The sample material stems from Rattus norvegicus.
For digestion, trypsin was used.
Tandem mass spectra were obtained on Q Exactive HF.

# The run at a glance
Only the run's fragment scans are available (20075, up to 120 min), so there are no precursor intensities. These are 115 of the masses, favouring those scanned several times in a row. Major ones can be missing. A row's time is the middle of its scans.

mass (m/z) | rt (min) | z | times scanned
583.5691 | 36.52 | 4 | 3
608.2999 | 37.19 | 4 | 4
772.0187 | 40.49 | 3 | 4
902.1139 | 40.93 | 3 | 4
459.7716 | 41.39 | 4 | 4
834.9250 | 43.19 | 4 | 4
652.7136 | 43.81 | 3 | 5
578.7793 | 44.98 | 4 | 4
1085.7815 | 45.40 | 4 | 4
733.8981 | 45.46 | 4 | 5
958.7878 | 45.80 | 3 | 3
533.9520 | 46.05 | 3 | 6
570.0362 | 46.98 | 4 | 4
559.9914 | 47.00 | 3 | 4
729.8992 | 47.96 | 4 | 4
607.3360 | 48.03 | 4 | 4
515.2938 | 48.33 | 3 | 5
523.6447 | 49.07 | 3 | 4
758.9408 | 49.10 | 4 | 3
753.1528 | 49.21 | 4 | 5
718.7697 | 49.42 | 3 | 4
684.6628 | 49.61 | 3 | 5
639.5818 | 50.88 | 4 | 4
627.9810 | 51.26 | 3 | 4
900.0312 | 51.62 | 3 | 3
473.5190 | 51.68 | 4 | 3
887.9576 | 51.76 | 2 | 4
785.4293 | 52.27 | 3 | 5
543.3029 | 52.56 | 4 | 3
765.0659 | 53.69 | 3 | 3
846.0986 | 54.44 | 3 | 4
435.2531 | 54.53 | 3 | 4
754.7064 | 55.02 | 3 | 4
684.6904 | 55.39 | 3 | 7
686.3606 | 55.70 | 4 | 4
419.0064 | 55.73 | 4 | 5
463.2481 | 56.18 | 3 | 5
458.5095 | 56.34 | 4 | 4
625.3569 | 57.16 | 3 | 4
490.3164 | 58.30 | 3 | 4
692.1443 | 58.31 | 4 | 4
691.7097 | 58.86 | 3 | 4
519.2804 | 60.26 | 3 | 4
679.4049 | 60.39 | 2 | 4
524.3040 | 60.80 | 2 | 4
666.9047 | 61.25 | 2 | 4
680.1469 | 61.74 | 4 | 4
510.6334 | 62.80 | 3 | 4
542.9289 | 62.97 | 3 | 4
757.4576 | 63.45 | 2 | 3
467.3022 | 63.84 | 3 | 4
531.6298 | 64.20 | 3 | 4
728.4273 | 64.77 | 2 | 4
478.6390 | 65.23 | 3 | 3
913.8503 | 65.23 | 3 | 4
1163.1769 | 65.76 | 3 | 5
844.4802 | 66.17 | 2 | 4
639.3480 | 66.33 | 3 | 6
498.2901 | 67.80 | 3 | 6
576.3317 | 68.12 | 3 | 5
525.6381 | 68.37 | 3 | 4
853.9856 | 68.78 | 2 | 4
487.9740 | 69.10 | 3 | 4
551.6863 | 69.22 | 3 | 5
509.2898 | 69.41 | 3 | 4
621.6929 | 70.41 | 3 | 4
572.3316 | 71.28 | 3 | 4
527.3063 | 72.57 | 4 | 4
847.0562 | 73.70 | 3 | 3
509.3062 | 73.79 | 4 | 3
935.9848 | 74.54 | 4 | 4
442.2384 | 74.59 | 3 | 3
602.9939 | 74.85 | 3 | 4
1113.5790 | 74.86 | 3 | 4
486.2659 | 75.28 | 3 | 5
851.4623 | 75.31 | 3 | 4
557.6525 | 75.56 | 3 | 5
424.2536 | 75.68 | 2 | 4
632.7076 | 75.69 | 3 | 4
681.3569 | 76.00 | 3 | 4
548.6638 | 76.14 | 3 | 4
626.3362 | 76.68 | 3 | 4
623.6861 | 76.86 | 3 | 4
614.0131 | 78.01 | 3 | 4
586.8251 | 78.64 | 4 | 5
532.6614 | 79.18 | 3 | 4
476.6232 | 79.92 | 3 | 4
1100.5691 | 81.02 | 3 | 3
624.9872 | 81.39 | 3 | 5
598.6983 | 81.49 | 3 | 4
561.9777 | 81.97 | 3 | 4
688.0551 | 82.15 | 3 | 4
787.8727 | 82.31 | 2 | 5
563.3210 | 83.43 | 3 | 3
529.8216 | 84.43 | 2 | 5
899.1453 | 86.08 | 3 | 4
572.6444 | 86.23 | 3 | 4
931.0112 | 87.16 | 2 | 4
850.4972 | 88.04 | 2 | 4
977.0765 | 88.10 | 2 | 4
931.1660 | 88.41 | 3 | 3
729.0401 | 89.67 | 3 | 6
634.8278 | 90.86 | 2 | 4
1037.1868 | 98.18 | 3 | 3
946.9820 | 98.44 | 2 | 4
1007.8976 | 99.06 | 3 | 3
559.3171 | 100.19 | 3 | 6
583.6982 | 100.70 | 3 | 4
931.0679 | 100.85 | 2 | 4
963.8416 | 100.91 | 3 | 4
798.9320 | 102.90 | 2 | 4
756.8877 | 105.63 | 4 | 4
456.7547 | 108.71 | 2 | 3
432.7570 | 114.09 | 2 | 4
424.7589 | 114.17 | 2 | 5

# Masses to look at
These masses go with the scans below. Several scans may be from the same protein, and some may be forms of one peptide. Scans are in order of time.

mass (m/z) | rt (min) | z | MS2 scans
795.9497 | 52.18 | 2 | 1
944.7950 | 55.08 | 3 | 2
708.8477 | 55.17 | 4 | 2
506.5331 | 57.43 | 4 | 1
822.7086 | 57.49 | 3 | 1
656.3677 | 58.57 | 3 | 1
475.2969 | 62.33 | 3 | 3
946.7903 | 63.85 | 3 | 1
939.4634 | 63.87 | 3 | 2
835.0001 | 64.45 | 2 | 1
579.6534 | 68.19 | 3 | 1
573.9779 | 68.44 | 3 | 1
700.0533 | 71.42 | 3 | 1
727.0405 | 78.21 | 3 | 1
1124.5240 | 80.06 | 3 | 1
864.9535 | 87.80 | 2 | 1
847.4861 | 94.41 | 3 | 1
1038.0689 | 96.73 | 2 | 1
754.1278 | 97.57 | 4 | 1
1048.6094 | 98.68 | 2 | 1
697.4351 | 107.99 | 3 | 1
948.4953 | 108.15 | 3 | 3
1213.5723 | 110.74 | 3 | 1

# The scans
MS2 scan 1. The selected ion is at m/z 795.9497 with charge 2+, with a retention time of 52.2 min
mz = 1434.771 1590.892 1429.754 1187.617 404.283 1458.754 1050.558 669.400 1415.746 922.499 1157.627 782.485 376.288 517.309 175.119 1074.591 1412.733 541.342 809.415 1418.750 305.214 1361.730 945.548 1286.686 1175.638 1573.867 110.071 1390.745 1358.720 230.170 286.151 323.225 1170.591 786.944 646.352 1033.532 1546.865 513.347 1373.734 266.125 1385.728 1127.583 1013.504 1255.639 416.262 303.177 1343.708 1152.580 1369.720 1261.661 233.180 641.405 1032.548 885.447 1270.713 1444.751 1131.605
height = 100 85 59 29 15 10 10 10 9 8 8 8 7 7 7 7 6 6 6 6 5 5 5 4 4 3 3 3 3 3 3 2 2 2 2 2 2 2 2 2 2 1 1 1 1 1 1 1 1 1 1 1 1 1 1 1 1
Suggested sequence: [TMTpro]-VHQLYETIQR - 99%
Protein: Dynactin subunit 2 (Dctn2, Q6AYH5)
Ions assigned:
| m/z | ion |
|---|---|
| 175.119 | y1 |
| 303.177 | y2 |
| 416.262 | y3 |
| 517.309 | y4 |
| 646.352 | y5 |
| 809.415 | y6 |
| 922.499 | y7 |
| 1050.558 | y8 |
| 1187.617 | y9 |
| 404.283 | b1 |
| 541.342 | b2 |
| 669.400 | b3 |
| 782.485 | b4 |
| 945.548 | b5 |
| 1074.591 | b6 |
| 1175.638 | b7 |
| 286.151 | y2-NH3 |
| 1032.548 | y8-H2O |
| 1033.532 | y8-NH3 |
| 1170.591 | y9-NH3 |
| 1157.627 | b7-H2O |
| 1270.713 | b8-H2O |
| 376.288 | a1 |
| 513.347 | a2 |
| 641.405 | a3 |
| 786.944 | p-H2O 2+ |
| 1590.892 | p |
| 110.071 | imm H |
| 305.214 | cleaved tag |

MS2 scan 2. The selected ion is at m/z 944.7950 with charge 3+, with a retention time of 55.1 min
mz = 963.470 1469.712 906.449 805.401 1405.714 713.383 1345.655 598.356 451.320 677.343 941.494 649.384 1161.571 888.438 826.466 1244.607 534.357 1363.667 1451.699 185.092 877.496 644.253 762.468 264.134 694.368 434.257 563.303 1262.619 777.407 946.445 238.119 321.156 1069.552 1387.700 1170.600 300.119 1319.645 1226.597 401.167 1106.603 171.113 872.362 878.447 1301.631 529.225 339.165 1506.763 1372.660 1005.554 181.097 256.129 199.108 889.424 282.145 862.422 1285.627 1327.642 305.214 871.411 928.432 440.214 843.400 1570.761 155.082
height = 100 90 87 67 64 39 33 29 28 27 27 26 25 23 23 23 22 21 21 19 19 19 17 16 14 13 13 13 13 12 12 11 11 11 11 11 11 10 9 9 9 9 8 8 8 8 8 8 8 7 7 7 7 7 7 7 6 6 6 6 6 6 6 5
Suggested sequence: [TMTpro]-EENQTGPTTTPSDTQDLDM[Oxidation]K[TMTpro] - 99%
Protein: Paralemmin-1 (Palm, Q920Q0)
Ions assigned:
| m/z | ion |
|---|---|
| 451.320 | y1 |
| 598.356 | y2 |
| 713.383 | y3 |
| 826.466 | y4 |
| 941.494 | y5 |
| 1069.552 | y6 |
| 1170.600 | y7 |
| 1285.627 | y8 |
| 1372.660 | y9 |
| 1469.712 | y10 |
| 1570.761 | y11 |
| 434.257 | b1 |
| 563.303 | b2 |
| 677.343 | b3 |
| 805.401 | b4 |
| 906.449 | b5 |
| 963.470 | b6 |
| 1161.571 | b8 |
| 1262.619 | b9 |
| 1363.667 | b10 |
| 534.357 | y2-CH4SO |
| 649.384 | y3-CH4SO |
| 762.468 | y4-CH4SO |
| 877.496 | y5-CH4SO |
| 1005.554 | y6-CH4SO |
| 1106.603 | y7-CH4SO |
| 1405.714 | y10-CH4SO |
| 1451.699 | y10-H2O |
| 1506.763 | y11-CH4SO |
| 888.438 | b5-H2O |
| 889.424 | b5-NH3 |
| 946.445 | b6-NH3 |
| 1244.607 | b9-H2O |
| 1345.655 | b10-H2O |
| 777.407 | a4 |
| 155.082 | GP internal |
| 171.113 | PT-CO internal |
| 181.097 | PT-H2O internal |
| 185.092 | PS internal |
| 199.108 | PT internal |
| 238.119 | TGP-H2O internal |
| 256.129 | TGP internal |
| 300.119 | PSD internal |
| 401.167 | TPSD internal |
| 529.225 | PSDTQ internal |
| 644.253 | PSDTQD internal |
| 305.214 | cleaved tag |

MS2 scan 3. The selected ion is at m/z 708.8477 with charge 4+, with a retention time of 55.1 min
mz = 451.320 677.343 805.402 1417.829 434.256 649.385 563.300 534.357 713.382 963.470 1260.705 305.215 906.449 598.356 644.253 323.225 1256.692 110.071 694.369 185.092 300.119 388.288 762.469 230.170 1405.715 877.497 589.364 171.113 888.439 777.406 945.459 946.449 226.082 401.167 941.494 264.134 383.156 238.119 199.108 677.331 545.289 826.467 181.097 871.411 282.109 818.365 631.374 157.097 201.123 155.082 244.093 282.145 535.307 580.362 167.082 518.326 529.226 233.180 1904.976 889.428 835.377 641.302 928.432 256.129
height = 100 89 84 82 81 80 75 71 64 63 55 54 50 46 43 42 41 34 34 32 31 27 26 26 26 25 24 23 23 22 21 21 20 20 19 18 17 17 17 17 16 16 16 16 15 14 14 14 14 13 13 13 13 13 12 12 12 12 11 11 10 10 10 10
The same neutral mass as scan 2, in a different charge state and at about the same time. Recurring here: scan 2's b4, b5, b6, y1, y2, y3, y4 and y5.
Suggested sequence: [TMTpro]-EENQTGPTTTPSDTQDLDM[Oxidation]K[TMTpro] - 99%
Protein: Paralemmin-1 (Palm, Q920Q0)
Ions assigned:
| m/z | ion |
|---|---|
| 451.320 | y1 |
| 598.356 | y2 |
| 713.382 | y3 |
| 826.467 | y4 |
| 941.494 | y5 |
| 434.256 | b1 |
| 563.300 | b2 |
| 677.343 | b3 |
| 805.402 | b4 |
| 906.449 | b5 |
| 963.470 | b6 |
| 534.357 | y2-CH4SO |
| 649.385 | y3-CH4SO |
| 762.469 | y4-CH4SO |
| 877.497 | y5-CH4SO |
| 1405.715 | y10-CH4SO |
| 545.289 | b2-H2O |
| 888.439 | b5-H2O |
| 889.428 | b5-NH3 |
| 945.459 | b6-H2O |
| 946.449 | b6-NH3 |
| 535.307 | a2 |
| 777.406 | a4 |
| 155.082 | GP internal |
| 157.097 | PS-CO internal |
| 167.082 | PS-H2O internal |
| 171.113 | PT-CO internal |
| 181.097 | PT-H2O internal |
| 185.092 | PS internal |
| 199.108 | PT internal |
| 226.082 | EN-H2O internal |
| 238.119 | TGP-H2O internal |
| 244.093 | EN internal |
| 256.129 | TGP internal |
| 282.109 | PSD-H2O internal |
| 300.119 | PSD internal |
| 401.167 | TPSD internal |
| 529.226 | PSDTQ internal |
| 644.253 | PSDTQD internal |
| 305.215 | cleaved tag |

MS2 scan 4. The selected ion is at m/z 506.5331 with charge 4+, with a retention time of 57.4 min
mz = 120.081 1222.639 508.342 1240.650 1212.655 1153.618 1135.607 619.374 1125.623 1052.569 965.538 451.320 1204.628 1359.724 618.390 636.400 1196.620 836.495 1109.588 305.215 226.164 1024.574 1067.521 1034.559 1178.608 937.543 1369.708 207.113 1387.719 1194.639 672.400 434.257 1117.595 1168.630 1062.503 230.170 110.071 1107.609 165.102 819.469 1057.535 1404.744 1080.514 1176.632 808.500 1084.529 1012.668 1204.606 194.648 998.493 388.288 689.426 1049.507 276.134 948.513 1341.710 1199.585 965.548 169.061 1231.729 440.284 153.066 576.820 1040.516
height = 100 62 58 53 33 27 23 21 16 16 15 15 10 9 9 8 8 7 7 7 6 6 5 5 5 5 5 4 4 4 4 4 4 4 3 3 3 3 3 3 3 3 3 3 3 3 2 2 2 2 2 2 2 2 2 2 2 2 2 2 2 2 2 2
Suggested sequence: [TMTpro]-REVFESTSFQGK[TMTpro] - 99%
Protein: F-box protein 41 (Fbxo41, A0A0G2K9A9)
Ions assigned:
| m/z | ion |
|---|---|
| 451.320 | y1 |
| 226.164 | y1 2+ |
| 508.342 | y2 |
| 636.400 | y3 |
| 689.426 | b3 |
| 836.495 | b4 |
| 965.538 | b5 |
| 1052.569 | b6 |
| 1153.618 | b7 |
| 1240.650 | b8 |
| 1387.719 | b9 |
| 618.390 | y3-H2O |
| 619.374 | y3-NH3 |
| 672.400 | b3-NH3 |
| 819.469 | b4-NH3 |
| 948.513 | b5-NH3 |
| 1034.559 | b6-H2O |
| 1135.607 | b7-H2O |
| 1222.639 | b8-H2O |
| 1369.708 | b9-H2O |
| 808.500 | a4 |
| 937.543 | a5 |
| 1024.574 | a6 |
| 1125.623 | a7 |
| 1212.655 | a8 |
| 1359.724 | a9 |
| 276.134 | FQ internal |
| 120.081 | imm F |
| 305.215 | cleaved tag |

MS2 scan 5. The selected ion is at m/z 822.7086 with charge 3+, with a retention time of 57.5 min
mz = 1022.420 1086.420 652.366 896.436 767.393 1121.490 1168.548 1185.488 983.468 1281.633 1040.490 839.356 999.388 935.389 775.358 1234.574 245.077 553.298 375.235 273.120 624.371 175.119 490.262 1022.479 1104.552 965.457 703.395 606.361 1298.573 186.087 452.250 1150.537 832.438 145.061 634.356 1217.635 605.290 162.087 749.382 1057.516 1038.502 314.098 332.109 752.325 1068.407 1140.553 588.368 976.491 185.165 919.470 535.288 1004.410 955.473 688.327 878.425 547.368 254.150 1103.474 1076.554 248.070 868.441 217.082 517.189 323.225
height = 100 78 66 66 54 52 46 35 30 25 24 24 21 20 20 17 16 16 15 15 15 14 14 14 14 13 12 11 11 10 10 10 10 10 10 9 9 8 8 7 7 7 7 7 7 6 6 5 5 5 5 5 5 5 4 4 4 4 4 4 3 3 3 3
Suggested sequence: [TMTpro]-M[Oxidation]TVDESGQLVSC[Carbamidomethyl]SM[Oxidation]DDTVR - 99%
Protein: WD repeat-containing protein 1 (Wdr1, Q5RKI0)
Ions assigned:
| m/z | ion |
|---|---|
| 175.119 | y1 |
| 375.235 | y3 |
| 490.262 | y4 |
| 605.290 | y5 |
| 752.325 | y6 |
| 839.356 | y7 |
| 999.388 | y8 |
| 1086.420 | y9 |
| 1185.488 | y10 |
| 1298.573 | y11 |
| 452.250 | b1 |
| 553.298 | b2 |
| 652.366 | b3 |
| 767.393 | b4 |
| 896.436 | b5 |
| 983.468 | b6 |
| 1040.490 | b7 |
| 1168.548 | b8 |
| 1281.633 | b9 |
| 688.327 | y6-CH4SO |
| 775.358 | y7-CH4SO |
| 935.389 | y8-CH4SO |
| 1022.420 | y9-CH4SO |
| 1068.407 | y9-H2O |
| 1121.490 | y10-CH4SO |
| 1234.574 | y11-CH4SO |
| 535.288 | b2-H2O |
| 588.368 | b3-CH4SO |
| 634.356 | b3-H2O |
| 703.395 | b4-CH4SO |
| 749.382 | b4-H2O |
| 832.438 | b5-CH4SO |
| 878.425 | b5-H2O |
| 919.470 | b6-CH4SO |
| 965.457 | b6-H2O |
| 976.491 | b7-CH4SO |
| 1022.479 | b7-H2O |
| 1104.552 | b8-CH4SO |
| 1150.537 | b8-H2O |
| 1217.635 | b9-CH4SO |
| 624.371 | a3 |
| 868.441 | a5 |
| 955.473 | a6 |
| 1140.553 | a8 |
| 145.061 | SG internal |
| 186.087 | GQ internal |
| 217.082 | ES internal |
| 245.077 | DE internal |
| 248.070 | SC[Carbamidomethyl] internal |
| 273.120 | SGQ internal |
| 314.098 | DES-H2O internal |
| 332.109 | DES internal |

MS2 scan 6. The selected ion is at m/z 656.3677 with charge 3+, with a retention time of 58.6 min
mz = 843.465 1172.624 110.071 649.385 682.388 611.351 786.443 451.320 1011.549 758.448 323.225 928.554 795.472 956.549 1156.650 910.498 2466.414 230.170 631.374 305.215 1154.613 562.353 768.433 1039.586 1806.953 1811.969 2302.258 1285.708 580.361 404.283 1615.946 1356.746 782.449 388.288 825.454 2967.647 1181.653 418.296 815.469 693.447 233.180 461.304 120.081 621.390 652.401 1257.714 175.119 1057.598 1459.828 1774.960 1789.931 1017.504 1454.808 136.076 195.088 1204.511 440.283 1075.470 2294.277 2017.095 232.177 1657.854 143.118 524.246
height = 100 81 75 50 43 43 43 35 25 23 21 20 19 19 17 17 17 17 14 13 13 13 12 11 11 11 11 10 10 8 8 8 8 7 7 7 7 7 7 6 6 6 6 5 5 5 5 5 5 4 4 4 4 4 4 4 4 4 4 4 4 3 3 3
Suggested sequence: [TMTpro]-VGTSHGITDLAC[Carbamidomethyl]K[TMTpro] - 99%
Protein: RCG21708, isoform CRA_a (Mettl27, A6J0G7)
Ions assigned:
| m/z | ion |
|---|---|
| 451.320 | y1 |
| 611.351 | y2 |
| 682.388 | y3 |
| 795.472 | y4 |
| 910.498 | y5 |
| 1011.549 | y6 |
| 1181.653 | y8 |
| 404.283 | b1 |
| 461.304 | b2 |
| 562.353 | b3 |
| 649.385 | b4 |
| 786.443 | b5 |
| 843.465 | b6 |
| 956.549 | b7 |
| 1057.598 | b8 |
| 1172.624 | b9 |
| 1285.708 | b10 |
| 1356.746 | b11 |
| 631.374 | b4-H2O |
| 768.433 | b5-H2O |
| 825.454 | b6-H2O |
| 1039.586 | b8-H2O |
| 1154.613 | b9-H2O |
| 621.390 | a4 |
| 758.448 | a5 |
| 815.469 | a6 |
| 928.554 | a7 |
| 1257.714 | a10 |
| 195.088 | HG internal |
| 110.071 | imm H |
| 305.215 | cleaved tag |

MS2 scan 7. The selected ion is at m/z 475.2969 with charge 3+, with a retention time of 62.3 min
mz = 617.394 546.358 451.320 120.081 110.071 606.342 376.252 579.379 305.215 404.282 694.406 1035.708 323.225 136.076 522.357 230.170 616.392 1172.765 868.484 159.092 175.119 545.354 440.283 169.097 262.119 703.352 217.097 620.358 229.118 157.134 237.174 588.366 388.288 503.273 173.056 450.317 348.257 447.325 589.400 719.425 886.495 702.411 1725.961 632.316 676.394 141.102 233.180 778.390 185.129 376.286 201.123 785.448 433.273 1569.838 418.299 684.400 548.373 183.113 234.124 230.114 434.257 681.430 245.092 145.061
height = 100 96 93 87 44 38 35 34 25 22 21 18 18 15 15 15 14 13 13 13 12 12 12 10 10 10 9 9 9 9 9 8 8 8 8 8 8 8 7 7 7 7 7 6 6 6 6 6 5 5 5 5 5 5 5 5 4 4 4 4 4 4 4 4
Suggested sequence: [TMTpro]-AVAALDGAK[TMTpro] - 99%
Protein: Cystathionine gamma-lyase (Cth, P18757)
Ions assigned:
| m/z | ion |
|---|---|
| 451.320 | y1 |
| 522.357 | y2 |
| 579.379 | y3 |
| 694.406 | y4 |
| 376.252 | b1 |
| 546.358 | b3 |
| 617.394 | b4 |
| 676.394 | y4-H2O |
| 348.257 | a1 |
| 447.325 | a2 |
| 589.400 | a4 |
| 145.061 | DG-CO internal |
| 157.134 | AL-CO internal |
| 173.056 | DG internal |
| 185.129 | AL internal |
| 201.123 | LD-CO internal |
| 229.118 | LD internal |
| 305.215 | cleaved tag |

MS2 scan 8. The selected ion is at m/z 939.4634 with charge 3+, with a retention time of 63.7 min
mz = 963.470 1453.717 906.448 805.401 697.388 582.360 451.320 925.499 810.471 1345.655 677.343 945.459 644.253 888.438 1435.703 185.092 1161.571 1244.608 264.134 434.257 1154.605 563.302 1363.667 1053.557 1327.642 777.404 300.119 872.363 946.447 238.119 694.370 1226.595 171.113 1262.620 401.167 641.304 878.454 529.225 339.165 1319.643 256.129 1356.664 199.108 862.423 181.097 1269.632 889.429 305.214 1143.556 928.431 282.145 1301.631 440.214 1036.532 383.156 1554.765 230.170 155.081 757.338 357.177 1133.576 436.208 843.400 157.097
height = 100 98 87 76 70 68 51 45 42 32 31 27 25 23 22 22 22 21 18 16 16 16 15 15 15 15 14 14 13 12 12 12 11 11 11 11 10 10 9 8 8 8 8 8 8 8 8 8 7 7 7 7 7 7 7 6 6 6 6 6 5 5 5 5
Compared with scan 3, the neutral mass is about 15.99 Da lighter. Recurring here: that scan's b1, b2, b3, b4, b5, b6 and y1. Shifted by that mass: scan 3's y2 to 582.360, y3 to 697.388, y4 to 810.471, y5 to 925.499.
Suggested sequence: [TMTpro]-EENQTGPTTTPSDTQDLDMK[TMTpro] - 99%
Protein: Paralemmin-1 (Palm, Q920Q0)
Ions assigned:
| m/z | ion |
|---|---|
| 451.320 | y1 |
| 582.360 | y2 |
| 697.388 | y3 |
| 810.471 | y4 |
| 925.499 | y5 |
| 1053.557 | y6 |
| 1154.605 | y7 |
| 1269.632 | y8 |
| 1356.664 | y9 |
| 1453.717 | y10 |
| 1554.765 | y11 |
| 434.257 | b1 |
| 563.302 | b2 |
| 677.343 | b3 |
| 805.401 | b4 |
| 906.448 | b5 |
| 963.470 | b6 |
| 1161.571 | b8 |
| 1262.620 | b9 |
| 1363.667 | b10 |
| 1036.532 | y6-NH3 |
| 1435.703 | y10-H2O |
| 888.438 | b5-H2O |
| 889.429 | b5-NH3 |
| 945.459 | b6-H2O |
| 946.447 | b6-NH3 |
| 1143.556 | b8-H2O |
| 1244.608 | b9-H2O |
| 1345.655 | b10-H2O |
| 777.404 | a4 |
| 878.454 | a5 |
| 1133.576 | a8 |
| 155.081 | GP internal |
| 157.097 | PS-CO internal |
| 171.113 | PT-CO internal |
| 181.097 | PT-H2O internal |
| 185.092 | PS internal |
| 199.108 | PT internal |
| 238.119 | TGP-H2O internal |
| 256.129 | TGP internal |
| 300.119 | PSD internal |
| 357.177 | QDL internal |
| 401.167 | TPSD internal |
| 529.225 | PSDTQ internal |
| 644.253 | PSDTQD internal |
| 305.214 | cleaved tag |

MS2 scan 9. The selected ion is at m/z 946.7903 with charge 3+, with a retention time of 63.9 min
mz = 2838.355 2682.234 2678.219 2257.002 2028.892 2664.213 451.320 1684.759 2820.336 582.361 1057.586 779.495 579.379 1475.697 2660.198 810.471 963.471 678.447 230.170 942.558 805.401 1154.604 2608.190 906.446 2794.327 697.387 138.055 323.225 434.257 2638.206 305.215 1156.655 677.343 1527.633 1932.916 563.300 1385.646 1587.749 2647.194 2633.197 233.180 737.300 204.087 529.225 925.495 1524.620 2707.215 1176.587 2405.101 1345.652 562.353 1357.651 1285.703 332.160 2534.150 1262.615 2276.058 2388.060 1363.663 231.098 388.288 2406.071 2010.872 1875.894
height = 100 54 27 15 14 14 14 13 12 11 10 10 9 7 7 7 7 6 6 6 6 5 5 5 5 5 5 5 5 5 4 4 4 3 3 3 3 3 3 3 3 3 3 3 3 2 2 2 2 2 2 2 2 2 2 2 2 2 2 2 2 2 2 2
Compared with scan 8, the neutral mass is about 21.98 Da heavier. The peaks in common include scan 8's b9, b10, y1, y2, y3, y4, y5 and y7. Moved by the same mass: that scan's y10 to 1475.697.
Suggested sequence: [TMTpro]-EENQTGPTTTPSDTQDLDMK[TMTpro] and a sodium ion in place of a proton (+21.982 Da), position not fixed by the fragments - 90%
Protein: Paralemmin-1 (Palm, Q920Q0)
Ions assigned:
| m/z | ion |
|---|---|
| 451.320 | y1 |
| 582.361 | y2 |
| 697.387 | y3 |
| 810.471 | y4 |
| 925.495 | y5 |
| 1154.604 | y7 |
| 1475.697 | y10 |
| 1875.894 | y14 |
| 1932.916 | y15 |
| 2276.058 | y18 |
| 2405.101 | y19 |
| 434.257 | b1 |
| 563.300 | b2 |
| 677.343 | b3 |
| 805.401 | b4 |
| 906.446 | b5 |
| 963.471 | b6 |
| 1262.615 | b9 |
| 1363.663 | b10 |
| 1684.759 | b13 |
| 2028.892 | b16 |
| 2257.002 | b18 |
| 2388.060 | b19 |
| 1345.652 | b10-H2O |
| 2010.872 | b16-H2O |
| 2838.355 | p |
| 305.215 | cleaved tag |

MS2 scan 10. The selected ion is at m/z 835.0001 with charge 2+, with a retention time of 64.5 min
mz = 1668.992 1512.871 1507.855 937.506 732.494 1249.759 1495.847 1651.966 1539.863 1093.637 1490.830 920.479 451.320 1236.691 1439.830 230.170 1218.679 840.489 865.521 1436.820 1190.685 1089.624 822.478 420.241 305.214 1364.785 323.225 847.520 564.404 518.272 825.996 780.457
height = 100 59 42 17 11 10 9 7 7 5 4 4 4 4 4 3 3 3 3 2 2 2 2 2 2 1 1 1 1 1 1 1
Suggested sequence: [TMTpro]-DVFRDPALK[TMTpro] - 99%
Protein: Large ribosomal subunit protein eL27 (Rpl27, P61354)
Ions assigned:
| m/z | ion |
|---|---|
| 451.320 | y1 |
| 564.404 | y2 |
| 732.494 | y4 |
| 847.520 | y5 |
| 1249.759 | y8 |
| 420.241 | b1 |
| 822.478 | b4 |
| 937.506 | b5 |
| 1218.679 | b8 |
| 920.479 | b5-NH3 |
| 1190.685 | a8 |
| 825.996 | p-H2O 2+ |
| 1668.992 | p |
| 305.214 | cleaved tag |

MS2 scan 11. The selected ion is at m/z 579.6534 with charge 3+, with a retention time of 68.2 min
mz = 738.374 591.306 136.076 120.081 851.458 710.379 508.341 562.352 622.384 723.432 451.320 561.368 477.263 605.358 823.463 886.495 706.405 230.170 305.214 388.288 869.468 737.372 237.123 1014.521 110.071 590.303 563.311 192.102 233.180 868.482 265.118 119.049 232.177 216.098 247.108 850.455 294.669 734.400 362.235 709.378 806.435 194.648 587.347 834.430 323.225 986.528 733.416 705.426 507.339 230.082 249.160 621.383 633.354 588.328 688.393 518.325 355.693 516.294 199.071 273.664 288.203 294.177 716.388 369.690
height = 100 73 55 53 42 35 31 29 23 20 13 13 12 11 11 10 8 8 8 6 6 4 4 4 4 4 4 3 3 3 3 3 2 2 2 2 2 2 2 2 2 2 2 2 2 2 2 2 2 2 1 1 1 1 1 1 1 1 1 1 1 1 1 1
Suggested sequence: [TMTpro]-GDNFLYTNGK[TMTpro] - 99%
Protein: WD repeat-containing protein 1 (Wdr1, Q5RKI0)
Ions assigned:
| m/z | ion |
|---|---|
| 451.320 | y1 |
| 508.341 | y2 |
| 622.384 | y3 |
| 723.432 | y4 |
| 886.495 | y5 |
| 362.235 | b1 |
| 477.263 | b2 |
| 591.306 | b3 |
| 738.374 | b4 |
| 851.458 | b5 |
| 1014.521 | b6 |
| 605.358 | y3-NH3 |
| 705.426 | y4-H2O |
| 706.405 | y4-NH3 |
| 868.482 | y5-H2O |
| 869.468 | y5-NH3 |
| 834.430 | b5-NH3 |
| 563.311 | a3 |
| 710.379 | a4 |
| 823.463 | a5 |
| 986.528 | a6 |
| 216.098 | TN internal |
| 237.123 | YT-CO internal |
| 247.108 | YT-H2O internal |
| 265.118 | YT internal |
| 120.081 | imm F |
| 136.076 | imm Y |
| 305.214 | cleaved tag |

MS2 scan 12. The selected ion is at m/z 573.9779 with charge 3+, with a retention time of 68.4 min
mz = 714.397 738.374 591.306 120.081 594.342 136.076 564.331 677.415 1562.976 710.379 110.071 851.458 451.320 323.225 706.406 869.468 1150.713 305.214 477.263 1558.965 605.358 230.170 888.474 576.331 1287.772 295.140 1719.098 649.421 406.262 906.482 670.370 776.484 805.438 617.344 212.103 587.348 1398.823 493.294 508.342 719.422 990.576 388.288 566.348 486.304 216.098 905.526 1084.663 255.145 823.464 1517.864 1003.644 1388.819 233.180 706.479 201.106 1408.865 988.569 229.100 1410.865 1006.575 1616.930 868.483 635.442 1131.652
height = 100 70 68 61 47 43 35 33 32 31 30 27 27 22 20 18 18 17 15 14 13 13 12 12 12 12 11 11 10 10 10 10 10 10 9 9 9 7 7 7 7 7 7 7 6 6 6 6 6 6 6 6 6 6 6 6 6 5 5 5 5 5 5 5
Compared with scan 11, the neutral mass is about 17.03 Da lighter. The peaks in common include that scan's b2, b3, b4, b5, y1 and y2. Moved by the same mass: scan 11's y3 to 605.358, y4 to 706.406, y5 to 869.468.
Suggested sequence: [TMTpro]-GDNFLYTN[Ammonia-loss]GK[TMTpro] - 75%; else something else - 25%
Protein: WD repeat-containing protein 1 (Wdr1, Q5RKI0), if the peptide is right
Ions assigned:
| m/z | ion |
|---|---|
| 451.320 | y1 |
| 508.342 | y2 |
| 605.358 | y3 |
| 706.406 | y4 |
| 869.468 | y5 |
| 477.263 | b2 |
| 591.306 | b3 |
| 738.374 | b4 |
| 851.458 | b5 |
| 587.348 | y3-H2O |
| 710.379 | a4 |
| 823.464 | a5 |
| 120.081 | imm F |
| 136.076 | imm Y |
| 305.214 | cleaved tag |

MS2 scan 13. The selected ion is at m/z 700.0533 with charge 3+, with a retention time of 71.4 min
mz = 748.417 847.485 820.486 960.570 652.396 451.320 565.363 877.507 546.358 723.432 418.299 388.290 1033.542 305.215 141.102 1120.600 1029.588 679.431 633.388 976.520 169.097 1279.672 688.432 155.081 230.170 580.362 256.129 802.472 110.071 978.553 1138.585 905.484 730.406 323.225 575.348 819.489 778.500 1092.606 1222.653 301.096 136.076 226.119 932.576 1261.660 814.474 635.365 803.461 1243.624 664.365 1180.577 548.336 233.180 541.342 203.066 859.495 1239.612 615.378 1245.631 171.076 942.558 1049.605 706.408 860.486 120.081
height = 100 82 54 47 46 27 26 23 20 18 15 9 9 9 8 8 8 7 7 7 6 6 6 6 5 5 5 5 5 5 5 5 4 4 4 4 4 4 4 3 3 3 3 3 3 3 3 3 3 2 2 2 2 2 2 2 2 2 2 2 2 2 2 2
Suggested sequence: [TMTpro]-LQSDVLC[Carbamidomethyl]TGPASNK[TMTpro] - 99%
Protein: DENN domain-containing protein 5A (Dennd5a, G3V7Q0)
Ions assigned:
| m/z | ion |
|---|---|
| 451.320 | y1 |
| 565.363 | y2 |
| 652.396 | y3 |
| 723.432 | y4 |
| 820.486 | y5 |
| 877.507 | y6 |
| 978.553 | y7 |
| 1138.585 | y8 |
| 418.299 | b1 |
| 546.358 | b2 |
| 633.388 | b3 |
| 748.417 | b4 |
| 847.485 | b5 |
| 960.570 | b6 |
| 1120.600 | b7 |
| 548.336 | y2-NH3 |
| 635.365 | y3-NH3 |
| 706.408 | y4-NH3 |
| 802.472 | y5-H2O |
| 803.461 | y5-NH3 |
| 859.495 | y6-H2O |
| 860.486 | y6-NH3 |
| 615.378 | b3-H2O |
| 730.406 | b4-H2O |
| 942.558 | b6-H2O |
| 819.489 | a5 |
| 932.576 | a6 |
| 1092.606 | a7 |
| 141.102 | PA-CO internal |
| 155.081 | GP internal |
| 169.097 | PA internal |
| 203.066 | SD internal |
| 226.119 | GPA internal |
| 256.129 | TGP internal |
| 305.215 | cleaved tag |

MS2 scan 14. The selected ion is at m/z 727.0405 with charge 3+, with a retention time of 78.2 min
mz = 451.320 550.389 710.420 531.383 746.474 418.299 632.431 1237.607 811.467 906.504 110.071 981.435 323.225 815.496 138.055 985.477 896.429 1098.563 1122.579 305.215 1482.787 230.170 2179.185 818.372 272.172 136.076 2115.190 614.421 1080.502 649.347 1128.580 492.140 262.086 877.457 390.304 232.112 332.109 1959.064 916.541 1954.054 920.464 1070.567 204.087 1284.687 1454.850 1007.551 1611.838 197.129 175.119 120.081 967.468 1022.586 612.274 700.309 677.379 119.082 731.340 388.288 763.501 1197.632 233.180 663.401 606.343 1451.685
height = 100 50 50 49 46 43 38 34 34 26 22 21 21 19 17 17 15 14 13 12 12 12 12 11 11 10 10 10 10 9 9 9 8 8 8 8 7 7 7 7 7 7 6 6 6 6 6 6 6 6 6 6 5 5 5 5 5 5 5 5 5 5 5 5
Suggested sequence: [TMTpro]-ILTNC[Carbamidomethyl]TDDMTC[Carbamidomethyl]VK[TMTpro] - 99%
Protein: 4-trimethylaminobutyraldehyde dehydrogenase (Aldh9a1, Q9JLJ3)
Ions assigned:
| m/z | ion |
|---|---|
| 451.320 | y1 |
| 550.389 | y2 |
| 710.420 | y3 |
| 811.467 | y4 |
| 418.299 | b1 |
| 531.383 | b2 |
| 632.431 | b3 |
| 746.474 | b4 |
| 906.504 | b5 |
| 1007.551 | b6 |
| 1122.579 | b7 |
| 1237.607 | b8 |
| 614.421 | b3-H2O |
| 1451.685 | b10-H2O |
| 390.304 | a1 |
| 262.086 | C[Carbamidomethyl]T internal |
| 332.109 | TDD internal |
| 492.140 | C[Carbamidomethyl]TDD internal |
| 305.215 | cleaved tag |

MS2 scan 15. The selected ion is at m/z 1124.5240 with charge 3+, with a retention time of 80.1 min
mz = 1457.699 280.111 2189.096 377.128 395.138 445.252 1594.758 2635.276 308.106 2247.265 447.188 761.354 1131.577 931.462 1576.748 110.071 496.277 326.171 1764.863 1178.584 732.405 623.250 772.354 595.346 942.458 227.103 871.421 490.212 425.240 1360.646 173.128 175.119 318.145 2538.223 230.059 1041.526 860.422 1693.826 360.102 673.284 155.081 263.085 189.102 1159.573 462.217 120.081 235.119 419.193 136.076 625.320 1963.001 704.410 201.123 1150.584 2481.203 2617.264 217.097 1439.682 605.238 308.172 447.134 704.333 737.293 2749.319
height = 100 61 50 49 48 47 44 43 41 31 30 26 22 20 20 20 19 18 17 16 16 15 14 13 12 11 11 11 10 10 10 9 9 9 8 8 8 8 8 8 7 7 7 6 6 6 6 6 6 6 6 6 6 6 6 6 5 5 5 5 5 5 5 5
Suggested sequence: C[Carbamidomethyl]FSIDNPGYEPEVVAVHPGGDTVAVGGSDGNVR - 99%
Protein: WD repeat-containing protein 1 (Wdr1, Q5RKI0)
Ions assigned:
| m/z | ion |
|---|---|
| 175.119 | y1 |
| 445.252 | y4 |
| 704.333 | y7 |
| 761.354 | y8 |
| 860.422 | y9 |
| 931.462 | y10 |
| 1131.577 | y12 |
| 1360.646 | y15 |
| 1457.699 | y16 |
| 1594.758 | y17 |
| 1693.826 | y18 |
| 1764.863 | y19 |
| 1963.001 | y21 |
| 2189.096 | y23 |
| 1159.573 | y24 2+ |
| 2481.203 | y25 |
| 2538.223 | y26 |
| 2635.276 | y27 |
| 2749.319 | y28 |
| 308.106 | b2 |
| 395.138 | b3 |
| 623.250 | b5 |
| 737.293 | b6 |
| 1439.682 | y16-H2O |
| 1576.748 | y17-H2O |
| 2617.264 | y27-H2O |
| 377.128 | b3-H2O |
| 490.212 | b4-H2O |
| 605.238 | b5-H2O |
| 280.111 | a2 |
| 155.081 | PG internal |
| 173.128 | SI-CO internal |
| 201.123 | SI internal |
| 227.103 | EP internal |
| 235.119 | HP internal |
| 308.172 | AVH internal |
| 318.145 | PGY internal |
| 326.171 | PEV internal |
| 425.240 | PEVV internal |
| 447.188 | PGYE internal |
| 496.277 | PEVVA internal |
| 595.346 | PEVVAV internal |
| 673.284 | PGYEPE internal |
| 110.071 | imm H |
| 120.081 | imm F |
| 136.076 | imm Y |

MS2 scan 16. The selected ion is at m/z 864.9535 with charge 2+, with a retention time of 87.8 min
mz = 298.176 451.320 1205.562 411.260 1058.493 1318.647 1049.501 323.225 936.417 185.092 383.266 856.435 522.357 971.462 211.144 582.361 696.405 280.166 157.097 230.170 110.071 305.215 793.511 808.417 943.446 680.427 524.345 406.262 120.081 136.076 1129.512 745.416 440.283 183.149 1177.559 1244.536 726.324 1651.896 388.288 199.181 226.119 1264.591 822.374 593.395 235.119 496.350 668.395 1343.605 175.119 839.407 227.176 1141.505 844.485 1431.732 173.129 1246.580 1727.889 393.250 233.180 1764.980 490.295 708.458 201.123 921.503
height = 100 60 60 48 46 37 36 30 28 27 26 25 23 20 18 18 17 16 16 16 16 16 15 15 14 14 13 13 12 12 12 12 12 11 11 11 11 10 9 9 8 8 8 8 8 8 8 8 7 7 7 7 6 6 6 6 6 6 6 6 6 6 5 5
Suggested sequence: SPLIIFSDC[Carbamidomethyl]NMK[TMTpro] - 99%
Protein: 4-trimethylaminobutyraldehyde dehydrogenase (Aldh9a1, Q9JLJ3)
Ions assigned:
| m/z | ion |
|---|---|
| 451.320 | y1 |
| 582.361 | y2 |
| 696.405 | y3 |
| 856.435 | y4 |
| 971.462 | y5 |
| 1058.493 | y6 |
| 1205.562 | y7 |
| 1318.647 | y8 |
| 1431.732 | y9 |
| 185.092 | b2 |
| 298.176 | b3 |
| 411.260 | b4 |
| 524.345 | b5 |
| 839.407 | y4-NH3 |
| 280.166 | b3-H2O |
| 393.250 | b4-H2O |
| 157.097 | a2 |
| 383.266 | a4 |
| 496.350 | a5 |
| 183.149 | PL-CO internal |
| 199.181 | LI-CO internal |
| 211.144 | PL internal |
| 227.176 | LI internal |
| 120.081 | imm F |
| 305.215 | cleaved tag |

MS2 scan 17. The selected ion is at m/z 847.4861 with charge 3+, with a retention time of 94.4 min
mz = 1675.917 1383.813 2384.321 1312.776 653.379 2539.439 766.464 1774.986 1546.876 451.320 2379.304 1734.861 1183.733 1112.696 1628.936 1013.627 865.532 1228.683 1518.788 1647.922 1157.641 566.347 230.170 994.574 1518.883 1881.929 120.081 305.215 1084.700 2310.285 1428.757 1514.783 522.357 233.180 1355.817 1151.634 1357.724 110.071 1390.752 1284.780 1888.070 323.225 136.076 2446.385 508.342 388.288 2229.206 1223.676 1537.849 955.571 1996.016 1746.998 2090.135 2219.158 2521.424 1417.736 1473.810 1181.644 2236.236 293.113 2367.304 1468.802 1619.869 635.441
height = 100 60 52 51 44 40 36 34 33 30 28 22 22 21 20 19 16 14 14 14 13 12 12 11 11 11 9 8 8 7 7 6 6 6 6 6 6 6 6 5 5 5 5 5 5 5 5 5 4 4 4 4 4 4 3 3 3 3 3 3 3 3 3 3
Suggested sequence: [TMTpro]-FK[TMTpro]EVAEAYEVLSDK[TMTpro] - 99%
Protein: DnaJ heat shock protein family (Hsp40) member B2 (Dnajb2, A0A8I6A3U5)
Ions assigned:
| m/z | ion |
|---|---|
| 451.320 | y1 |
| 566.347 | y2 |
| 653.379 | y3 |
| 766.464 | y4 |
| 865.532 | y5 |
| 994.574 | y6 |
| 1157.641 | y7 |
| 1228.683 | y8 |
| 1357.724 | y9 |
| 1428.757 | y10 |
| 1013.627 | b3 |
| 1112.696 | b4 |
| 1183.733 | b5 |
| 1312.776 | b6 |
| 1383.813 | b7 |
| 1546.876 | b8 |
| 1675.917 | b9 |
| 1774.986 | b10 |
| 1888.070 | b11 |
| 2090.135 | b13 |
| 1084.700 | a4 |
| 1284.780 | a6 |
| 1355.817 | a7 |
| 1518.883 | a8 |
| 1647.922 | a9 |
| 1746.998 | a10 |
| 293.113 | YE internal |
| 120.081 | imm F |
| 136.076 | imm Y |
| 305.215 | cleaved tag |

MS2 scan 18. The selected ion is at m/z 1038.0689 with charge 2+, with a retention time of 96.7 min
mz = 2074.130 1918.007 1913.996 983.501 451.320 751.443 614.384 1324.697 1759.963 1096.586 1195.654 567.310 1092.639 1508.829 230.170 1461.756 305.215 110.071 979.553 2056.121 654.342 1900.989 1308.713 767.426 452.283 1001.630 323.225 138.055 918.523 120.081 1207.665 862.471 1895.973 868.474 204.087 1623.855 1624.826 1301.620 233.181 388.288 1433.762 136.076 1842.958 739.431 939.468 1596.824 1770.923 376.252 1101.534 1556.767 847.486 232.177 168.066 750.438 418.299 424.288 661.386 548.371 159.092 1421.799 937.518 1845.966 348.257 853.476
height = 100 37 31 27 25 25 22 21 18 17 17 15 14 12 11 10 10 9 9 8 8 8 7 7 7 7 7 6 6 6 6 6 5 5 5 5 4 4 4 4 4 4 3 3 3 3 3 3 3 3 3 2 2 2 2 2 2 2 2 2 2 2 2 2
Suggested sequence: [TMTpro]-FDSLTDLVEHYK[TMTpro] - 99%
Protein: Tyrosine-protein phosphatase non-receptor type 11 (Ptpn11, P41499)
Ions assigned:
| m/z | ion |
|---|---|
| 451.320 | y1 |
| 614.384 | y2 |
| 751.443 | y3 |
| 979.553 | y5 |
| 1092.639 | y6 |
| 1207.665 | y7 |
| 1308.713 | y8 |
| 1421.799 | y9 |
| 1508.829 | y10 |
| 1623.855 | y11 |
| 452.283 | b1 |
| 567.310 | b2 |
| 654.342 | b3 |
| 767.426 | b4 |
| 868.474 | b5 |
| 983.501 | b6 |
| 1096.586 | b7 |
| 1195.654 | b8 |
| 1324.697 | b9 |
| 1461.756 | b10 |
| 1624.826 | b11 |
| 862.471 | y4-H2O |
| 424.288 | a1 |
| 739.431 | a4 |
| 1433.762 | a10 |
| 1596.824 | a11 |
| 110.071 | imm H |
| 120.081 | imm F |
| 136.076 | imm Y |
| 305.215 | cleaved tag |

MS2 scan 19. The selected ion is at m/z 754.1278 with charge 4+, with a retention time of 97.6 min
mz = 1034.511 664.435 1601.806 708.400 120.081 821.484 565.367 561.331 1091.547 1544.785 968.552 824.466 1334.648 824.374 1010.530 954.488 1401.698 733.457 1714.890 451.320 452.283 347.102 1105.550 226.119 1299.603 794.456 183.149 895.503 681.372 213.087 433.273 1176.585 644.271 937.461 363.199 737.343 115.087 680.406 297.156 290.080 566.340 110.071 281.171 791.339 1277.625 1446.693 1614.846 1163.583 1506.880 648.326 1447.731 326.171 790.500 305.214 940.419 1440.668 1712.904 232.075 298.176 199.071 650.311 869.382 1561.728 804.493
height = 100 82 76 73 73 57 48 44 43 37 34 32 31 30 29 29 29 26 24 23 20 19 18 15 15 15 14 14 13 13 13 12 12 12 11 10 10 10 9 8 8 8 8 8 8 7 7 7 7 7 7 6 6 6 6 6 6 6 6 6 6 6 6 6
Suggested sequence: [TMTpro]-FLVC[Carbamidomethyl]ADC[Carbamidomethyl]EIGPIGWHC[Carbamidomethyl]LDDK[TMTpro] - 99%
Protein: Guanine nucleotide exchange factor MSS4 (Rabif, Q08326)
Ions assigned:
| m/z | ion |
|---|---|
| 451.320 | y1 |
| 681.372 | y3 |
| 794.456 | y4 |
| 954.488 | y5 |
| 1091.547 | y6 |
| 1277.625 | y7 |
| 1334.648 | y8 |
| 1447.731 | y9 |
| 1544.785 | y10 |
| 1601.806 | y11 |
| 1714.890 | y12 |
| 452.283 | b1 |
| 565.367 | b2 |
| 664.435 | b3 |
| 824.466 | b4 |
| 895.503 | b5 |
| 1010.530 | b6 |
| 1299.603 | b8 |
| 937.461 | y5-NH3 |
| 232.075 | C[Carbamidomethyl]A internal |
| 290.080 | C[Carbamidomethyl]E internal |
| 347.102 | C[Carbamidomethyl]AD internal |
| 110.071 | imm H |
| 120.081 | imm F |
| 305.214 | cleaved tag |

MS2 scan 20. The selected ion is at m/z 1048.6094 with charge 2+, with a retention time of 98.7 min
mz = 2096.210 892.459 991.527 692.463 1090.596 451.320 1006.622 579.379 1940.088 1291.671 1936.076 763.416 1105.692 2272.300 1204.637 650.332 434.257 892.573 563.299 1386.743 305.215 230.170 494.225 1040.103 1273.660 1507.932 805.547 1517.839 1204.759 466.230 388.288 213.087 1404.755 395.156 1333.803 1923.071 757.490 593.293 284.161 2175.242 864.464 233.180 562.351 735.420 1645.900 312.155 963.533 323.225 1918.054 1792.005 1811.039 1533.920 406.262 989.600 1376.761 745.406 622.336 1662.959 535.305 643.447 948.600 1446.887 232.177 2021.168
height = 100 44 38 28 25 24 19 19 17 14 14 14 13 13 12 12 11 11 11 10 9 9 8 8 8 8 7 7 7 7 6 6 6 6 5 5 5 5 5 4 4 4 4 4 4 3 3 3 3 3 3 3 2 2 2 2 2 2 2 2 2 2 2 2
Suggested sequence: [TMTpro]-EESLEVVNSILQK[TMTpro] - 99%
Protein: 5'-nucleotidase (Nt5c3a, A6K120)
Ions assigned:
| m/z | ion |
|---|---|
| 451.320 | y1 |
| 579.379 | y2 |
| 692.463 | y3 |
| 805.547 | y4 |
| 892.573 | y5 |
| 1006.622 | y6 |
| 1105.692 | y7 |
| 1204.759 | y8 |
| 1333.803 | y9 |
| 1446.887 | y10 |
| 1533.920 | y11 |
| 1662.959 | y12 |
| 434.257 | b1 |
| 563.299 | b2 |
| 650.332 | b3 |
| 763.416 | b4 |
| 892.459 | b5 |
| 991.527 | b6 |
| 1090.596 | b7 |
| 1204.637 | b8 |
| 1291.671 | b9 |
| 1404.755 | b10 |
| 1517.839 | b11 |
| 1645.900 | b12 |
| 562.351 | y2-NH3 |
| 989.600 | y6-NH3 |
| 745.406 | b4-H2O |
| 1273.660 | b9-H2O |
| 1386.743 | b10-H2O |
| 406.262 | a1 |
| 535.305 | a2 |
| 622.336 | a3 |
| 735.420 | a4 |
| 864.464 | a5 |
| 963.533 | a6 |
| 1376.761 | a10 |
| 1040.103 | p-NH3 2+ |
| 2096.210 | p |
| 305.215 | cleaved tag |

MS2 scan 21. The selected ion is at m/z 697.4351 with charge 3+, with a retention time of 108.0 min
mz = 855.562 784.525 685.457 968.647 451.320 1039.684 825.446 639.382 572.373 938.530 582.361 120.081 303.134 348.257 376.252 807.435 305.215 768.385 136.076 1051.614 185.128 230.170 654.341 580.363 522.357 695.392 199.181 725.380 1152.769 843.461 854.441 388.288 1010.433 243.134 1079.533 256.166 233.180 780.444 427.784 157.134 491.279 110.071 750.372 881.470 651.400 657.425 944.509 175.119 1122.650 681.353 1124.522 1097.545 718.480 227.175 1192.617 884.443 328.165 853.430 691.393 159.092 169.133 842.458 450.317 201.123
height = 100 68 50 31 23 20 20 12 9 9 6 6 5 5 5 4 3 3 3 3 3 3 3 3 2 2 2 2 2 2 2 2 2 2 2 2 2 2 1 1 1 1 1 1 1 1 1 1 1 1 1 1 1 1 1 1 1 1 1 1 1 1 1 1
Suggested sequence: [TMTpro]-APVLVALALIEGGMK[TMTpro] - 99%
Protein: Protein tyrosine phosphatase type IVA 1 (Ptp4a1, Q78EG7)
Ions assigned:
| m/z | ion |
|---|---|
| 451.320 | y1 |
| 582.361 | y2 |
| 639.382 | y3 |
| 825.446 | y5 |
| 938.530 | y6 |
| 1051.614 | y7 |
| 1122.650 | y8 |
| 376.252 | b1 |
| 572.373 | b3 |
| 685.457 | b4 |
| 784.525 | b5 |
| 855.562 | b6 |
| 968.647 | b7 |
| 1039.684 | b8 |
| 1152.769 | b9 |
| 807.435 | y5-H2O |
| 348.257 | a1 |
| 157.134 | AL-CO internal |
| 185.128 | AL internal |
| 199.181 | LI-CO internal |
| 227.175 | LI internal |
| 243.134 | IE internal |
| 256.166 | ALA internal |
| 305.215 | cleaved tag |

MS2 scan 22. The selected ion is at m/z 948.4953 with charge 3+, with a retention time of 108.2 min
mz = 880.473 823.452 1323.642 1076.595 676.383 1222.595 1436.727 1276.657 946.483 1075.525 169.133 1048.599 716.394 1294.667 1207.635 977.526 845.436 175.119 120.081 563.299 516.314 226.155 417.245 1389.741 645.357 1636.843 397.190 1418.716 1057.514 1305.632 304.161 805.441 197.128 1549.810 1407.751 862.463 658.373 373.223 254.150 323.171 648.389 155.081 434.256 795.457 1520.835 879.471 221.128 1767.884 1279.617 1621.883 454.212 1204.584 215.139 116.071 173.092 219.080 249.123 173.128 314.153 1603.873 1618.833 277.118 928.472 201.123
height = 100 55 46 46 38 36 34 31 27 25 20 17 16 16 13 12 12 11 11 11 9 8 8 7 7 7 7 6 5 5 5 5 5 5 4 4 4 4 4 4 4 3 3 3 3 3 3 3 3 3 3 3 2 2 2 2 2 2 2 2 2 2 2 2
Suggested sequence: [TMTpro]-EEIFGPVMSILTFETEAEVLER - 99%
Protein: 4-trimethylaminobutyraldehyde dehydrogenase (Aldh9a1, Q9JLJ3)
Ions assigned:
| m/z | ion |
|---|---|
| 175.119 | y1 |
| 304.161 | y2 |
| 417.245 | y3 |
| 516.314 | y4 |
| 645.357 | y5 |
| 716.394 | y6 |
| 845.436 | y7 |
| 946.483 | y8 |
| 1075.525 | y9 |
| 1222.595 | y10 |
| 1323.642 | y11 |
| 1436.727 | y12 |
| 1549.810 | y13 |
| 1636.843 | y14 |
| 1767.884 | y15 |
| 434.256 | b1 |
| 563.299 | b2 |
| 676.383 | b3 |
| 823.452 | b4 |
| 880.473 | b5 |
| 977.526 | b6 |
| 1076.595 | b7 |
| 1207.635 | b8 |
| 1294.667 | b9 |
| 1407.751 | b10 |
| 1520.835 | b11 |
| 1621.883 | b12 |
| 928.472 | y8-H2O |
| 1057.514 | y9-H2O |
| 1204.584 | y10-H2O |
| 1305.632 | y11-H2O |
| 1418.716 | y12-H2O |
| 1618.833 | y14-H2O |
| 658.373 | b3-H2O |
| 805.441 | b4-H2O |
| 862.463 | b5-H2O |
| 1276.657 | b9-H2O |
| 1389.741 | b10-H2O |
| 1603.873 | b12-H2O |
| 648.389 | a3 |
| 795.457 | a4 |
| 1048.599 | a7 |
| 155.081 | GP internal |
| 169.133 | PV-CO internal |
| 173.128 | SI-CO internal |
| 197.128 | PV internal |
| 201.123 | SI internal |
| 215.139 | LT internal |
| 219.080 | MS internal |
| 221.128 | TF-CO internal |
| 249.123 | TF internal |
| 254.150 | GPV internal |
| 277.118 | FE internal |
| 120.081 | imm F |

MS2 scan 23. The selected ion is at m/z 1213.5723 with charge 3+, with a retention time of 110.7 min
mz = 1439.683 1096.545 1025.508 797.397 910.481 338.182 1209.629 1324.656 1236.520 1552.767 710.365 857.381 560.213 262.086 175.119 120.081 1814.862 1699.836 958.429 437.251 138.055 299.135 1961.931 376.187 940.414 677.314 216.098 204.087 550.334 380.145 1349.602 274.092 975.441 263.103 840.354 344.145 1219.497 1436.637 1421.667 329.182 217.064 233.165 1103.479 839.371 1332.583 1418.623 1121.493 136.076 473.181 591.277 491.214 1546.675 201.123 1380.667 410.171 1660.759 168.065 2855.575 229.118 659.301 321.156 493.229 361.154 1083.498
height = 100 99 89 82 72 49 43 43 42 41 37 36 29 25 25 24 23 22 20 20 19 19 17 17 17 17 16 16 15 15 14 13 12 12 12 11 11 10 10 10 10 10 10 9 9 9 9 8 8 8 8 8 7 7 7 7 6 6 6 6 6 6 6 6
Suggested sequence: M[Oxidation]NPNSPSITYDISQLFDFIDDLADLSC[Carbamidomethyl]LVYR - 99%
Protein: Enhancer of rudimentary homolog (Erh, A0A8I6GLN9)
Ions assigned:
| m/z | ion |
|---|---|
| 175.119 | y1 |
| 338.182 | y2 |
| 437.251 | y3 |
| 550.334 | y4 |
| 710.365 | y5 |
| 797.397 | y6 |
| 910.481 | y7 |
| 1025.508 | y8 |
| 1096.545 | y9 |
| 1209.629 | y10 |
| 1324.656 | y11 |
| 1439.683 | y12 |
| 1552.767 | y13 |
| 1699.836 | y14 |
| 1814.862 | y15 |
| 1961.931 | y16 |
| 262.086 | b2 |
| 473.181 | b4 |
| 560.213 | b5 |
| 857.381 | b8 |
| 958.429 | b9 |
| 1121.493 | b10 |
| 1236.520 | b11 |
| 1349.602 | b12 |
| 1436.637 | b13 |
| 321.156 | y2-NH3 |
| 1421.667 | y12-H2O |
| 839.371 | b8-H2O |
| 840.354 | b8-NH3 |
| 940.414 | b9-H2O |
| 1103.479 | b10-H2O |
| 1219.497 | b11-NH3 |
| 1332.583 | b12-NH3 |
| 1418.623 | b13-H2O |
| 1546.675 | b14-H2O |
| 1660.759 | b15-NH3 |
| 201.123 | SI internal |
| 216.098 | SQ internal |
| 229.118 | DI internal |
| 263.103 | FD internal |
| 299.135 | PNS internal |
| 329.182 | ISQ internal |
| 344.145 | IDD internal |
| 361.154 | LSC[Carbamidomethyl] internal |
| 376.187 | LFD internal |
| 380.145 | TYD internal |
| 410.171 | FDF internal |
| 491.214 | DFID internal |
| 493.229 | ITYD internal |
| 677.314 | PSITYD internal |
| 120.081 | imm F |
| 136.076 | imm Y |

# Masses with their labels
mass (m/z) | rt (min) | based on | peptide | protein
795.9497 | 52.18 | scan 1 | [TMTpro]-VHQLYETIQR | Dctn2
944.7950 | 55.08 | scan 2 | [TMTpro]-EENQTGPTTTPSDTQDLDM[Oxidation]K[TMTpro] | Palm
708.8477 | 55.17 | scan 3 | [TMTpro]-EENQTGPTTTPSDTQDLDM[Oxidation]K[TMTpro] | Palm
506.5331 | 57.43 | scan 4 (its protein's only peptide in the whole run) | [TMTpro]-REVFESTSFQGK[TMTpro] | Fbxo41 (rests on one peptide)
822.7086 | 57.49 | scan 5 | [TMTpro]-M[Oxidation]TVDESGQLVSC[Carbamidomethyl]SM[Oxidation]DDTVR | Wdr1
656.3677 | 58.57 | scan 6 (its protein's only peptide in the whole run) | [TMTpro]-VGTSHGITDLAC[Carbamidomethyl]K[TMTpro] | Mettl27 (rests on one peptide)
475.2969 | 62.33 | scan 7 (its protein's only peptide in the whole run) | [TMTpro]-AVAALDGAK[TMTpro] | Cth (rests on one peptide)
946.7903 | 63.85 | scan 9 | [TMTpro]-EENQTGPTTTPSDTQDLDMK[TMTpro] with a sodium ion in place of a proton (+21.982 Da) (unlocalised) | Palm
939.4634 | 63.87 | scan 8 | [TMTpro]-EENQTGPTTTPSDTQDLDMK[TMTpro] | Palm
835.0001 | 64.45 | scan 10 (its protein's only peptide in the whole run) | [TMTpro]-DVFRDPALK[TMTpro] | Rpl27 (rests on one peptide)
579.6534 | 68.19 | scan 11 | [TMTpro]-GDNFLYTNGK[TMTpro] | Wdr1
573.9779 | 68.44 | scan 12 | [TMTpro]-GDNFLYTN[Ammonia-loss]GK[TMTpro] (uncertain) | Wdr1, if the peptide is right
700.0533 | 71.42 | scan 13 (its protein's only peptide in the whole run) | [TMTpro]-LQSDVLC[Carbamidomethyl]TGPASNK[TMTpro] | Dennd5a (rests on one peptide)
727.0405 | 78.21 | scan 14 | [TMTpro]-ILTNC[Carbamidomethyl]TDDMTC[Carbamidomethyl]VK[TMTpro] | Aldh9a1
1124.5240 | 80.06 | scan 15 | C[Carbamidomethyl]FSIDNPGYEPEVVAVHPGGDTVAVGGSDGNVR | Wdr1
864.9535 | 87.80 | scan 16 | SPLIIFSDC[Carbamidomethyl]NMK[TMTpro] | Aldh9a1
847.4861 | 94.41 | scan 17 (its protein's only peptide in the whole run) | [TMTpro]-FK[TMTpro]EVAEAYEVLSDK[TMTpro] | Dnajb2 (rests on one peptide)
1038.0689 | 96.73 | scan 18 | [TMTpro]-FDSLTDLVEHYK[TMTpro] | Ptpn11
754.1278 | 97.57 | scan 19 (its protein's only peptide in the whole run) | [TMTpro]-FLVC[Carbamidomethyl]ADC[Carbamidomethyl]EIGPIGWHC[Carbamidomethyl]LDDK[TMTpro] | Rabif (rests on one peptide)
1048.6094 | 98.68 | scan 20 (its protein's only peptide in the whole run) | [TMTpro]-EESLEVVNSILQK[TMTpro] | Nt5c3a (rests on one peptide)
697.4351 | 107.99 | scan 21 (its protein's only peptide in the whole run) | [TMTpro]-APVLVALALIEGGMK[TMTpro] | Ptp4a1 (rests on one peptide)
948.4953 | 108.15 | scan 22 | [TMTpro]-EEIFGPVMSILTFETEAEVLER | Aldh9a1
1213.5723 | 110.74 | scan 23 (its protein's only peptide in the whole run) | M[Oxidation]NPNSPSITYDISQLFDFIDDLADLSC[Carbamidomethyl]LVYR | Erh (rests on one peptide)

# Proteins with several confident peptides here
- Scans 5, 11 and 15: 3 peptides of WD repeat-containing protein 1 (Wdr1, Q5RKI0). These scans cover residues 29-38, 371-389 and 438-470 of its 606 residues. Scan 12 may belong here too.
- Scans 14, 16 and 22: 3 peptides of 4-trimethylaminobutyraldehyde dehydrogenase (Aldh9a1, Q9JLJ3). These scans cover residues 259-270 and 377-411 of its 494 residues.